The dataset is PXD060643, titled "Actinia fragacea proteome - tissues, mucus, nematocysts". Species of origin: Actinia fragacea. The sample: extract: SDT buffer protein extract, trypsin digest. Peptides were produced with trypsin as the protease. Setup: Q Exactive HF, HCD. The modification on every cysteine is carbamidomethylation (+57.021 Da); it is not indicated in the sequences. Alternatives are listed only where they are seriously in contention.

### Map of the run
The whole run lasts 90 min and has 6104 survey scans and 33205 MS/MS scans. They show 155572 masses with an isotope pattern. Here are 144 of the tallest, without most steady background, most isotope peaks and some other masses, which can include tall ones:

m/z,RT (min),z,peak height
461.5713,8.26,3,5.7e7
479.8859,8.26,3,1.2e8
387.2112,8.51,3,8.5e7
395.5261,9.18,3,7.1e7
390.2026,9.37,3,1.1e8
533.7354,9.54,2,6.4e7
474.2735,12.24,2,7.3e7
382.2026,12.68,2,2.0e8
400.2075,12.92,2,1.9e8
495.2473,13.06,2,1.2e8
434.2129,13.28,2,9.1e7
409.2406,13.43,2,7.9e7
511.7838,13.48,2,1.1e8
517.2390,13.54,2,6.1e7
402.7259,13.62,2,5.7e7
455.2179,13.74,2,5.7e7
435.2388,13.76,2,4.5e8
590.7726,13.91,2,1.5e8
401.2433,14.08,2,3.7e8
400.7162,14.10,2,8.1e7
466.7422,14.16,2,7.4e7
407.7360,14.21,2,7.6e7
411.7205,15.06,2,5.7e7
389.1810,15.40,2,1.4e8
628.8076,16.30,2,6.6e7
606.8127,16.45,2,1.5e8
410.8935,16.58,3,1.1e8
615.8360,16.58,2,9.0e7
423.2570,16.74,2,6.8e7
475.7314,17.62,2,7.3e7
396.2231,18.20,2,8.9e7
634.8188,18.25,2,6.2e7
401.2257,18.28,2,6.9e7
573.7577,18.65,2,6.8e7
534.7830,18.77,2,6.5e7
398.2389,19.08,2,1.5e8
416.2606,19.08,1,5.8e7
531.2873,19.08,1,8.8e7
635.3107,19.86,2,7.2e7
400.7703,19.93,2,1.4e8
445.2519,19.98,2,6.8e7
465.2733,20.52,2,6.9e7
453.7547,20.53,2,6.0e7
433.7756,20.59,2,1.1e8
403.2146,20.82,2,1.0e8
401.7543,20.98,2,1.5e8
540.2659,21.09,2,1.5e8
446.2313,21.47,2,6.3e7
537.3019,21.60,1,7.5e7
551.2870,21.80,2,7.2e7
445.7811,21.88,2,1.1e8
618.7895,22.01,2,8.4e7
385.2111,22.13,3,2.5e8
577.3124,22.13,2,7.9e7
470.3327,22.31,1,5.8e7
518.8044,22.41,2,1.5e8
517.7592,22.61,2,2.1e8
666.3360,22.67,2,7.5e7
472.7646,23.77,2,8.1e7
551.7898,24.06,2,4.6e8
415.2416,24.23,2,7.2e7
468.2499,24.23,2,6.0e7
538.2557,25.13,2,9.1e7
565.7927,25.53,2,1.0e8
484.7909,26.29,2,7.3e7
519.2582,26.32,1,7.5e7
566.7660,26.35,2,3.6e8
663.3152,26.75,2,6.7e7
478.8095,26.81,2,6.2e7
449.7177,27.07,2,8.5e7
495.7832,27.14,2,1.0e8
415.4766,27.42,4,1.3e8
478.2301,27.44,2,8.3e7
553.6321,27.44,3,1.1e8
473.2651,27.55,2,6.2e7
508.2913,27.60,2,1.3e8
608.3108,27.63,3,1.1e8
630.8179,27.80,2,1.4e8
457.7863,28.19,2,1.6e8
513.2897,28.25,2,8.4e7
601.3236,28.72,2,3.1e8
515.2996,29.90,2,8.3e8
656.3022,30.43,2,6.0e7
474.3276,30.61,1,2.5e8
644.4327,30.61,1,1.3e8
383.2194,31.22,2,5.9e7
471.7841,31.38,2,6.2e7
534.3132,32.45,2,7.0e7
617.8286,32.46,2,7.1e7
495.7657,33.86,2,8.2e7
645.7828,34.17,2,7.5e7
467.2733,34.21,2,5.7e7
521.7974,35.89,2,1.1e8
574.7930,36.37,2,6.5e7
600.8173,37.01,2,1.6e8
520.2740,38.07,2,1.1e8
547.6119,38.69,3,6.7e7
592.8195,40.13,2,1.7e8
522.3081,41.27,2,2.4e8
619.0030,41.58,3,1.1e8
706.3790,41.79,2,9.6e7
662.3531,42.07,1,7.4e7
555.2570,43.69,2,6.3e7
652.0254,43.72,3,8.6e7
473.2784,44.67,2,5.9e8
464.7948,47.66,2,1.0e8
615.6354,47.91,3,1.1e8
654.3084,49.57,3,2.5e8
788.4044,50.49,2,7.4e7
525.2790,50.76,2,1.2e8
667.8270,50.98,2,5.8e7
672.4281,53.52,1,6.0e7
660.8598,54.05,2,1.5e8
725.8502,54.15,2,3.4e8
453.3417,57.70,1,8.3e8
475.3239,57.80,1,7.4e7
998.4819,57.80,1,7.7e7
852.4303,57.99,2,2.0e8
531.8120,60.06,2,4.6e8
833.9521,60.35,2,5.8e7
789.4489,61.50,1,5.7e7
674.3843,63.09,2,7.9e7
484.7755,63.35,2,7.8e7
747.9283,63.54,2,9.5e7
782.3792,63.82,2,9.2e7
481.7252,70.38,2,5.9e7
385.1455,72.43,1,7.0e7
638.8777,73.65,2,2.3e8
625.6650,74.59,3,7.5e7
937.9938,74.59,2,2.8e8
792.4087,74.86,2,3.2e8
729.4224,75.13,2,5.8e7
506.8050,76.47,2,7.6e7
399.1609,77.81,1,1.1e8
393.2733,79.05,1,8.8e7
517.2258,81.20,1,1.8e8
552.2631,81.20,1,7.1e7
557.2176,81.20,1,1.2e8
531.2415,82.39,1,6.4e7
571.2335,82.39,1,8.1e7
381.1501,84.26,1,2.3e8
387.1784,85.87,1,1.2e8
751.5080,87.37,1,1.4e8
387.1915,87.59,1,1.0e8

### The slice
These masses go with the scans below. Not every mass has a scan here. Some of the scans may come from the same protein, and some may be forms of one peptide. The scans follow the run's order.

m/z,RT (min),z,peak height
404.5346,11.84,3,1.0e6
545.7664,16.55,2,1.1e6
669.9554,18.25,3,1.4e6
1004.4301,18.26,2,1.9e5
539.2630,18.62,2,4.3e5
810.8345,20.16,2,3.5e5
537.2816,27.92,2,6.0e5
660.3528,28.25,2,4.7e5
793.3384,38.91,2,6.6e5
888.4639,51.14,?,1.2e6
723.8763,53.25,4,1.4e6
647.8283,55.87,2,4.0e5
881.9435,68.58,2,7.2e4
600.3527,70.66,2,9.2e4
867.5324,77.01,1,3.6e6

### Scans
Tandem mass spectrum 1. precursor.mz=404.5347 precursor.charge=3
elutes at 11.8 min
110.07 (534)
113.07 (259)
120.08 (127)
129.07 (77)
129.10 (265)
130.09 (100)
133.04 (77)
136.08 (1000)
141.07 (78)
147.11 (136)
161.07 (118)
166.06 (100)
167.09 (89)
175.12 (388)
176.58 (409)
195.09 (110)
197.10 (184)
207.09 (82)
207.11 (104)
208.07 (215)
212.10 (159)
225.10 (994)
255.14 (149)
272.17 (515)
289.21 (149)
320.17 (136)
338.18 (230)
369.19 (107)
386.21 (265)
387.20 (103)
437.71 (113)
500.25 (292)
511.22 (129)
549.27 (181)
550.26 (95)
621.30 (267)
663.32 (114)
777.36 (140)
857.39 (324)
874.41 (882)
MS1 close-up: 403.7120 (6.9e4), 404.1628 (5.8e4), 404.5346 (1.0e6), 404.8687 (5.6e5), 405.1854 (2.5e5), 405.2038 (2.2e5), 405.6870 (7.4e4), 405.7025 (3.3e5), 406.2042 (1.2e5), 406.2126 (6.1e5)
Best match: ISHPNYNNPR
Confidence in the match: high, 99%
Competing matches: none found
Protein: LOW QUALITY PROTEIN: MAM and LDL-receptor class A domain-containing protein 2-like (LOC116291549, A0A6P8HPJ0, Actinia tenebrosa)
Peaks accounted for:
Y immonium: 136.08
int SH: 225.10
y7: 874.41
H immonium: 110.07
y2: 272.17
y1: 175.12
y7-NH3: 857.39
y4: 500.25
y3: 386.21
b3: 338.18
int SH-CO: 197.10
b5: 549.27
int PN: 212.10
y2-NH3: 255.14
y6: 777.36
b3-H2O: 320.17
y5: 663.32
y7++: 437.71
y3-NH3: 369.19
int SH-H2O: 207.09

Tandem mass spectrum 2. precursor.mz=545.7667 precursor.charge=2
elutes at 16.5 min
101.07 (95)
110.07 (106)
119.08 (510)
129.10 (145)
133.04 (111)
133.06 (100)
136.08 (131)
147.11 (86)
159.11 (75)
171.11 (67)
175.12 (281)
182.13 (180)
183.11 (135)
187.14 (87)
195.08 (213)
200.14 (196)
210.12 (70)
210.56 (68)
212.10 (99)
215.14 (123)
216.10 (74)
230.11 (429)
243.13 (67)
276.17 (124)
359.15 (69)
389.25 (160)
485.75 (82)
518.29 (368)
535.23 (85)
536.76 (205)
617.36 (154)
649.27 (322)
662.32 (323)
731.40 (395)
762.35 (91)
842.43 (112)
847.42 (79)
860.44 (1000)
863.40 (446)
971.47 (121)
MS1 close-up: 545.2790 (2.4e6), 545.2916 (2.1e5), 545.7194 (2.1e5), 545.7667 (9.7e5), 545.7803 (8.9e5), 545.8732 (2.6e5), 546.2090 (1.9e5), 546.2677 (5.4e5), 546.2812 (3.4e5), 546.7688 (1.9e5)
Best match: QVTINCAER
Confidence in the match: high, 99%
Competing matches: none found
Protein: Uncharacterized protein LOC116290098 (LOC116290098, A0A6P8HD00, Actinia tenebrosa)
Peaks accounted for:
y7: 863.40
y5: 649.27
y1: 175.12
precursor-H2O++: 536.76
a2: 200.14
C(cam) immonium: 133.04
a1: 101.07
y6: 762.35
y4: 535.23
b2-H2O: 210.12

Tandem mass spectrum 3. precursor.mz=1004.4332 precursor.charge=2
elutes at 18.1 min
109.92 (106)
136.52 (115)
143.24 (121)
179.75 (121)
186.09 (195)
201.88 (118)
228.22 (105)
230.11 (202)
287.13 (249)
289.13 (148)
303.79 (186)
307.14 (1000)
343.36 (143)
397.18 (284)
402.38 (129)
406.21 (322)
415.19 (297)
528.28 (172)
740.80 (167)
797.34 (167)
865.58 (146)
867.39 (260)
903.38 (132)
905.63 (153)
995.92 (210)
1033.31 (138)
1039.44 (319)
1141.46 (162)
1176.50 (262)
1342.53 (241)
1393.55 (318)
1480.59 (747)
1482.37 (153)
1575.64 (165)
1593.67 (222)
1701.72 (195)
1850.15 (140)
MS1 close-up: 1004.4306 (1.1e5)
Best match: ANTQISGCHGDSGGPYVCK
Confidence in the match: high, 99%
Competing matches: none found
Protein: LOW QUALITY PROTEIN: MAM and LDL-receptor class A domain-containing protein 2-like (LOC116291549, A0A6P8HPJ0, Actinia tenebrosa)
Peaks accounted for:
y2: 307.14
y14: 1480.59
y3: 406.21
y10: 1039.44
y13: 1393.55
b4: 415.19
b4-H2O: 397.18
y11: 1176.50
y8: 867.39
b3: 287.13
b14: 1342.53
y15: 1593.67
precursor-NH3++: 995.92
int TQ: 230.11
b2: 186.09
b17: 1701.72
b5: 528.28
y15++: 797.34
y14++: 740.80
y15-H2O: 1575.64
b11: 1141.46
y2-H2O: 289.13
y17-NH3++: 903.38

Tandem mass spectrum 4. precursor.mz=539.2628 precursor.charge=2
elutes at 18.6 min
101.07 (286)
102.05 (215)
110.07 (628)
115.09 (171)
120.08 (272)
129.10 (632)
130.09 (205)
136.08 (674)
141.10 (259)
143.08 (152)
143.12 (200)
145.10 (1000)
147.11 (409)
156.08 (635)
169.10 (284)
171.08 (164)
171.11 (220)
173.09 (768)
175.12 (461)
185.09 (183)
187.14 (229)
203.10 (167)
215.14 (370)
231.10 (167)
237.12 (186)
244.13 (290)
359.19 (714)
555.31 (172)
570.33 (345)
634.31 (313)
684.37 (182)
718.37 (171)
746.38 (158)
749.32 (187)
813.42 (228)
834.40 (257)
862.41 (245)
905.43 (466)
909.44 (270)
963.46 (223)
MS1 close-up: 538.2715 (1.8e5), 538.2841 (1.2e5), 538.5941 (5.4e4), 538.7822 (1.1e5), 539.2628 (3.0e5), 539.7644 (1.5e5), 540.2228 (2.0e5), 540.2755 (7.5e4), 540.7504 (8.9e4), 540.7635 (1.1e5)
Best match: TAAAEFQPDK
Confidence in the match: high, 99%
Competing matches: none found
Protein: Sulfide:quinone oxidoreductase, mitochondrial (LOC116300013, A0A6P8IDV2, Actinia tenebrosa)
Peaks accounted for:
a2: 145.10
b2: 173.09
y3: 359.19
y1-H2O: 129.10
y8: 905.43
y1: 147.11
y5: 634.31
b3: 244.13
Q immonium: 101.07
F immonium: 120.08
y7: 834.40
E immonium: 102.05
y1-NH3: 130.09

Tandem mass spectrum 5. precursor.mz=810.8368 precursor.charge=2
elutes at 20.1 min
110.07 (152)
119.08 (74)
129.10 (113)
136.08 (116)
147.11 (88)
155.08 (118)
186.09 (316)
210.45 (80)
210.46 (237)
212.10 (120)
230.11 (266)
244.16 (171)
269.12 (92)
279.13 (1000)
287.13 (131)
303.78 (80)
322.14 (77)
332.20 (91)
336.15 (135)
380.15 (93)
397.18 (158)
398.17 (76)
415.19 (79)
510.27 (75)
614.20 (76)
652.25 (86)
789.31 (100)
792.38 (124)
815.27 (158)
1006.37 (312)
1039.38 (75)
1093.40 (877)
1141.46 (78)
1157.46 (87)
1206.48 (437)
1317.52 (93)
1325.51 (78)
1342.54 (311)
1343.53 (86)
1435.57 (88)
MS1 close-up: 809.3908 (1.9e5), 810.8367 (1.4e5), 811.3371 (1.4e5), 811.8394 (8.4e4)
Compared with scan 3, the neutral mass is about 387.19 Da lighter. Recurring here: that scan's b2, b3, b4, b11 and b14. Shifted by that mass: scan 3's y10 to 652.25 (y7 here), y11 to 789.31 (y8 here), y13 to 1006.37 (y10 here), y14 to 1093.40 (y11 here), y15 to 1206.48 (y12 here).
Best match: ANTQISGCHGDSGGPY
Confidence in the match: high, 99%
Competing matches: none found
Protein: LOW QUALITY PROTEIN: MAM and LDL-receptor class A domain-containing protein 2-like (LOC116291549, A0A6P8HPJ0, Actinia tenebrosa)
Peaks accounted for:
y2: 279.13
y11: 1093.40
y12: 1206.48
b2: 186.09
y10: 1006.37
b14: 1342.54
int TQ: 230.11
b4-H2O: 397.18
H immonium: 110.07
y3: 336.15
b3: 287.13
int GGP: 212.10
int GP: 155.08
Y immonium: 136.08
y8: 789.31
y13-NH3: 1317.52
b3-H2O: 269.12
y14: 1435.57
y7: 652.25
b4: 415.19
b11: 1141.46
b14-NH3: 1325.51
b4-NH3: 398.17
b5-H2O: 510.27

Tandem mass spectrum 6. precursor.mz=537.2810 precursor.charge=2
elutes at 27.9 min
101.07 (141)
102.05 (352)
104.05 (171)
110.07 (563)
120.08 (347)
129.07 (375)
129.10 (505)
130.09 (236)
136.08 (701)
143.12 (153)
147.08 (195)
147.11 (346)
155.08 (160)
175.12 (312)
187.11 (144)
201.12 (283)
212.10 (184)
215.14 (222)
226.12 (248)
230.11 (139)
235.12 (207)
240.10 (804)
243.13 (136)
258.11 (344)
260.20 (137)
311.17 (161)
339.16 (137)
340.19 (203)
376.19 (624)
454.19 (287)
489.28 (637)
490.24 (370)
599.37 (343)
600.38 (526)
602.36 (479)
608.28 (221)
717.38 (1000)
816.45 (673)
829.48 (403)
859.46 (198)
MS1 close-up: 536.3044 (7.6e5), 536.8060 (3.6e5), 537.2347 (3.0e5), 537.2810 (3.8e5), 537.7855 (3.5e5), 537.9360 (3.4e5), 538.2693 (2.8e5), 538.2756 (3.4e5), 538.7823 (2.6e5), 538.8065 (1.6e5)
Best match: EQVDLISNR
Confidence in the match: high, 99%
Competing matches: none found
Protein: LOW QUALITY PROTEIN: MAM and LDL-receptor class A domain-containing protein 2-like (LOC116291549, A0A6P8HPJ0, Actinia tenebrosa)
Peaks accounted for:
y6: 717.38
b2-H2O: 240.10
y7: 816.45
y4: 489.28
y3: 376.19
y5: 602.36
a1: 102.05
b2: 258.11
y1: 175.12
b4-H2O: 454.19
int IS: 201.12
Q immonium: 101.07
a2: 230.11
b3-H2O: 339.16

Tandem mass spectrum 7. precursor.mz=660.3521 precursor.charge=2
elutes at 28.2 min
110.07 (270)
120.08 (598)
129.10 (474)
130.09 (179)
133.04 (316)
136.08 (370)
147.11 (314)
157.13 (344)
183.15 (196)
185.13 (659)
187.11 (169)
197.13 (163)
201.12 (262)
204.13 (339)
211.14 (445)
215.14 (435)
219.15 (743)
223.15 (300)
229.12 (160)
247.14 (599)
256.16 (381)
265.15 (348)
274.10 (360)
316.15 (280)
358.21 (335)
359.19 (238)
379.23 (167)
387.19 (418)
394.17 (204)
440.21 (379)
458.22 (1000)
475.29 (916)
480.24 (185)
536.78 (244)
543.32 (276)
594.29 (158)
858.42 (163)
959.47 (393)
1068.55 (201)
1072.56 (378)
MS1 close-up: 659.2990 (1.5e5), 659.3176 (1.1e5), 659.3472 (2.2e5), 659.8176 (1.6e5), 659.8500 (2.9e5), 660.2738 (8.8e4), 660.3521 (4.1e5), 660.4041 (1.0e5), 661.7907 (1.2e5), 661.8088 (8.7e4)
Best match: FVITASHCVVGK isolated at M+2
Confidence in the match: low, 40%
Competing matches: none found
Protein: LOW QUALITY PROTEIN: MAM and LDL-receptor class A domain-containing protein 2-like (LOC116291549, A0A6P8HPJ0, Actinia tenebrosa), if the peptide is right
Peaks accounted for:
a2: 219.15
b2: 247.14
F immonium: 120.08
y1-H2O: 129.10
int VVG: 256.16
y2: 204.13
C(cam) immonium: 133.04
y1: 147.11
H immonium: 110.07
y1-NH3: 130.09
y2-NH3: 187.11

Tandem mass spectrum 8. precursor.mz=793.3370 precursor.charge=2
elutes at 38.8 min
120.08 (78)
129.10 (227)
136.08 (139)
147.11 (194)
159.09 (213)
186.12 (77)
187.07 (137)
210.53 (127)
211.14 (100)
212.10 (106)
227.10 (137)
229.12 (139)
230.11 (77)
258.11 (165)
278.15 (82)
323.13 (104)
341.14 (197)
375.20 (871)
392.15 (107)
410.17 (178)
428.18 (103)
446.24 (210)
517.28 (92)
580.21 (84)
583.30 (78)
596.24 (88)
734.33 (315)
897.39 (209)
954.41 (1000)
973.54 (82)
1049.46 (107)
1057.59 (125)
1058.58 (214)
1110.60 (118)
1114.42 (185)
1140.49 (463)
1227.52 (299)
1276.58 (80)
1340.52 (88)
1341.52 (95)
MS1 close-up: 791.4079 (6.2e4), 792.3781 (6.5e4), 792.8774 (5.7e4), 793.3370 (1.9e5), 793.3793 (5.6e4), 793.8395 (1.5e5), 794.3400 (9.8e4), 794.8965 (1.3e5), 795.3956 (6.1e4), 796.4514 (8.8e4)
Best match: EGATSWGYGCAAPMK
Confidence in the match: high, 99%
Competing matches: none found
Protein: LOW QUALITY PROTEIN: MAM and LDL-receptor class A domain-containing protein 2-like (LOC116291549, A0A6P8HPJ0, Actinia tenebrosa)
Peaks accounted for:
y9: 954.41
y3: 375.20
y10: 1140.49
y7: 734.33
y11: 1227.52
y1-H2O: 129.10
W immonium: 159.09
y4: 446.24
y8: 897.39
b4-H2O: 341.14
y1: 147.11
b3: 258.11
Y immonium: 136.08
b2: 187.07
b5-H2O: 428.18
y5: 517.28
y2: 278.15
a3: 230.11

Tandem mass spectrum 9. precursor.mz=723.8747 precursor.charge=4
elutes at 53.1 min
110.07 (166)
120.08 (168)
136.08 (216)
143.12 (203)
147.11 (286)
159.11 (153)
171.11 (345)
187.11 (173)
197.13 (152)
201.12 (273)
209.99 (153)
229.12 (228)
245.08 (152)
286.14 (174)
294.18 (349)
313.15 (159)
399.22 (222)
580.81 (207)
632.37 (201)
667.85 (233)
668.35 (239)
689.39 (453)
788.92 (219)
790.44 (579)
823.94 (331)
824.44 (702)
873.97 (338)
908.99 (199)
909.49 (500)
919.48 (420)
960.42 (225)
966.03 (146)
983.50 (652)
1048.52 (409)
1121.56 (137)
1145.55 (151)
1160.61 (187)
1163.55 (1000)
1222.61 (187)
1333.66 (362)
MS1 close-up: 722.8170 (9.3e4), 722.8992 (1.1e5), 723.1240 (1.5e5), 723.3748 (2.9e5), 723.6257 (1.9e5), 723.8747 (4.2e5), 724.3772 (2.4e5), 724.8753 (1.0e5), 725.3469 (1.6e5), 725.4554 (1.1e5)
Best match: VSGSVGTEQDIAVAQ[Deamidated]IITHPNYHSPLR isolated at M+2
Confidence in the match: medium, 80%
Competing matches: VSGSVGTEQDIAVAQIITHPNYHSPLR isolated at M+3 (very low, 5%)
Protein: LOW QUALITY PROTEIN: MAM and LDL-receptor class A domain-containing protein 2-like (LOC116291549, A0A6P8HPJ0, Actinia tenebrosa)
Peaks accounted for (top candidate):
y14++: 824.44
y16++: 909.49
y15++: 873.97
y11++ M+1: 668.35
y11++: 667.85
b10: 960.42
y13++: 788.92
Y immonium: 136.08
y22-NH3++: 1222.61
b2: 187.11
H immonium: 110.07
b4-H2O: 313.15
a2: 159.11
y17++: 966.03

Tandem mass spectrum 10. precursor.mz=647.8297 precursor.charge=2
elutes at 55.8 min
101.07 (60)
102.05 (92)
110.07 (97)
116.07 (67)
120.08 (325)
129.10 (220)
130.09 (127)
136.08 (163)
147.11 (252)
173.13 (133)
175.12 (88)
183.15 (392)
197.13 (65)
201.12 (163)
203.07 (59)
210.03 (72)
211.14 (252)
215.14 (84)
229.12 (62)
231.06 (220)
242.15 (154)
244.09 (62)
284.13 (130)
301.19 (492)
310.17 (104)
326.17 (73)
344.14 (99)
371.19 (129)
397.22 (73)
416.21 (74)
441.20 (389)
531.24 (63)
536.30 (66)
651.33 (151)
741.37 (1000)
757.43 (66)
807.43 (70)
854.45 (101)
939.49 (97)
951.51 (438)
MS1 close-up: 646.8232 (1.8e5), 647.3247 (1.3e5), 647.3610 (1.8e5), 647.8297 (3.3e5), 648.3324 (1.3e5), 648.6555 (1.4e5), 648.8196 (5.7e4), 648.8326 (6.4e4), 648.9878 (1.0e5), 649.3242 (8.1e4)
Best match: DDLPLPLDDPGK
Confidence in the match: high, 99%
Competing matches: none found
Protein: LOW QUALITY PROTEIN: MAM and LDL-receptor class A domain-containing protein 2-like (LOC116291549, A0A6P8HPJ0, Actinia tenebrosa)
Peaks accounted for:
y7: 741.37
y3: 301.19
y9: 951.51
int LP-CO: 183.15
b4: 441.20
y1: 147.11
int LP: 211.14
y1-H2O: 129.10
b2: 231.06
int DL-CO: 201.12
b6: 651.33
y7++: 371.19
y1-NH3: 130.09
y8: 854.45
b3: 344.14
y4: 416.21
int DLP: 326.17
int PLPLD: 536.30
y5: 531.24
int DL: 229.12
a2: 203.07

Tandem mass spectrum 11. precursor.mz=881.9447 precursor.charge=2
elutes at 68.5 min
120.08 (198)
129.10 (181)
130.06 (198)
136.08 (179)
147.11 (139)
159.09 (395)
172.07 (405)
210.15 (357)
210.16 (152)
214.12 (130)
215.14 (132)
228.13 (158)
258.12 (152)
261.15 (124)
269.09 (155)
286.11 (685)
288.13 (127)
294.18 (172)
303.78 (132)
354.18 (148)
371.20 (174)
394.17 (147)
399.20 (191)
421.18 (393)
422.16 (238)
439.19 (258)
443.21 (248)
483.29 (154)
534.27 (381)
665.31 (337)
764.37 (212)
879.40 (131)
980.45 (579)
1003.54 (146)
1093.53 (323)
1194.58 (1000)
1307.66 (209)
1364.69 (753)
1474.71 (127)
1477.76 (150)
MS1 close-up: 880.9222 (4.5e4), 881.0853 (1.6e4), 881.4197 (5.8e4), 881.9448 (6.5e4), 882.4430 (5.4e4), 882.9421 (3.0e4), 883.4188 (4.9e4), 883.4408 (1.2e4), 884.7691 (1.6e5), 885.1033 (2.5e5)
Best match: NGNIGITITDVMLCGGK
Confidence in the match: high, 99%
Competing matches: none found
Protein: LOW QUALITY PROTEIN: MAM and LDL-receptor class A domain-containing protein 2-like (LOC116291549, A0A6P8HPJ0, Actinia tenebrosa)
Peaks accounted for:
y11: 1194.58
y13: 1364.69
b3: 286.11
y9: 980.45
b2: 172.07
y4: 421.18
y5: 534.27
y6: 665.31
y10: 1093.53
b5-NH3: 439.19
y7: 764.37
y12: 1307.66
b4: 399.20
y1-H2O: 129.10
a4: 371.20
int NI: 228.13
b3-NH3: 269.09
a3: 258.12
y14: 1477.76
y1: 147.11
int IT: 215.14
y8: 879.40
y3: 261.15

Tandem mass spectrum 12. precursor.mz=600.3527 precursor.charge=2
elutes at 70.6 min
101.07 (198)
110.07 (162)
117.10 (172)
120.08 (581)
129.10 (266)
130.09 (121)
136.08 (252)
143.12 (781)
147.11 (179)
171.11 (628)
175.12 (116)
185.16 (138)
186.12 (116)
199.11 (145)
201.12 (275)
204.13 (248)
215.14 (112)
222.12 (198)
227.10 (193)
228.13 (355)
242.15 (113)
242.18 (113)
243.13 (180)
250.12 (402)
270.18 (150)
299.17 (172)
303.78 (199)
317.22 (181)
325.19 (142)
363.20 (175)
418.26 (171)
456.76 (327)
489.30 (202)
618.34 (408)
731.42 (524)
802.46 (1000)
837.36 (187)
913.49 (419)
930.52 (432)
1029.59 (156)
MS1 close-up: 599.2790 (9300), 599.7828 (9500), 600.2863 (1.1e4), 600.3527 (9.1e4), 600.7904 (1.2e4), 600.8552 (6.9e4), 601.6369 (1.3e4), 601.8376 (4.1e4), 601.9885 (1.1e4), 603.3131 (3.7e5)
Best match: GIVQAIEATLGK
Confidence in the match: high, 99%
Competing matches: none found
Protein: Uncharacterized protein LOC116302491 (LOC116302491, A0A6P8ILJ9, Actinia tenebrosa)
Peaks accounted for:
y8: 802.46
a2: 143.12
b2: 171.11
y7: 731.42
y9: 930.52
y9-NH3: 913.49
y6: 618.34
int VQ: 228.13
y9-H2O++: 456.76
y1-H2O: 129.10
y2: 204.13
y5: 489.30
Q immonium: 101.07
y3: 317.22
int IE: 243.13
y1: 147.11
int VQA: 299.17
y4: 418.26
y10: 1029.59
b3: 270.18
y1-NH3: 130.09
y2-H2O: 186.12
a3: 242.18
int TL: 215.14

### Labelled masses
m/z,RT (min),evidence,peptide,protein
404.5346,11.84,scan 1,ISHPNYNNPR,LOW QUALITY PROTEIN: MAM and LDL-receptor class A domain-containing protein 2-like (A0A6P8HPJ0)
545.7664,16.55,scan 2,QVTINCAER,Uncharacterized protein LOC116290098 (A0A6P8HD00)
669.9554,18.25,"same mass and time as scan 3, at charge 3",ANTQISGCHGDSGGPYVCK,LOW QUALITY PROTEIN: MAM and LDL-receptor class A domain-containing protein 2-like (A0A6P8HPJ0)
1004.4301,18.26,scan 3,ANTQISGCHGDSGGPYVCK,LOW QUALITY PROTEIN: MAM and LDL-receptor class A domain-containing protein 2-like (A0A6P8HPJ0)
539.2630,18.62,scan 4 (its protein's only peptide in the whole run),TAAAEFQPDK,"Sulfide:quinone oxidoreductase, mitochondrial (A0A6P8IDV2) (rests on one peptide)"
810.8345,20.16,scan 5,ANTQISGCHGDSGGPY,LOW QUALITY PROTEIN: MAM and LDL-receptor class A domain-containing protein 2-like (A0A6P8HPJ0)
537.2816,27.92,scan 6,EQVDLISNR,LOW QUALITY PROTEIN: MAM and LDL-receptor class A domain-containing protein 2-like (A0A6P8HPJ0)
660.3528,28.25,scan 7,FVITASHCVVGK isolated at M+2 (only a guess),"LOW QUALITY PROTEIN: MAM and LDL-receptor class A domain-containing protein 2-like (A0A6P8HPJ0), if the peptide is right"
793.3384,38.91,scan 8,EGATSWGYGCAAPMK,LOW QUALITY PROTEIN: MAM and LDL-receptor class A domain-containing protein 2-like (A0A6P8HPJ0)
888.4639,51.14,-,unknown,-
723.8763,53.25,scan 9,VSGSVGTEQDIAVAQ[Deamidated]IITHPNYHSPLR isolated at M+2 (uncertain),LOW QUALITY PROTEIN: MAM and LDL-receptor class A domain-containing protein 2-like (A0A6P8HPJ0)
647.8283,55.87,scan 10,DDLPLPLDDPGK,LOW QUALITY PROTEIN: MAM and LDL-receptor class A domain-containing protein 2-like (A0A6P8HPJ0)
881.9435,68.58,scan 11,NGNIGITITDVMLCGGK,LOW QUALITY PROTEIN: MAM and LDL-receptor class A domain-containing protein 2-like (A0A6P8HPJ0)
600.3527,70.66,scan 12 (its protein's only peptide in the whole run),GIVQAIEATLGK,Uncharacterized protein LOC116302491 (A0A6P8ILJ9) (rests on one peptide)
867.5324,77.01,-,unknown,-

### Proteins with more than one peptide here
- Scans 1, 3, 5, 6, 8, 9, 10 and 11: 8 peptides of LOW QUALITY PROTEIN: MAM and LDL-receptor class A domain-containing protein 2-like (LOC116291549, A0A6P8HPJ0, Actinia tenebrosa). These scans cover residues 157-192, 363-371, 480-506, 534-545, 622-636 and 783-792 of its 1138 residues. Scan 7 may belong here too.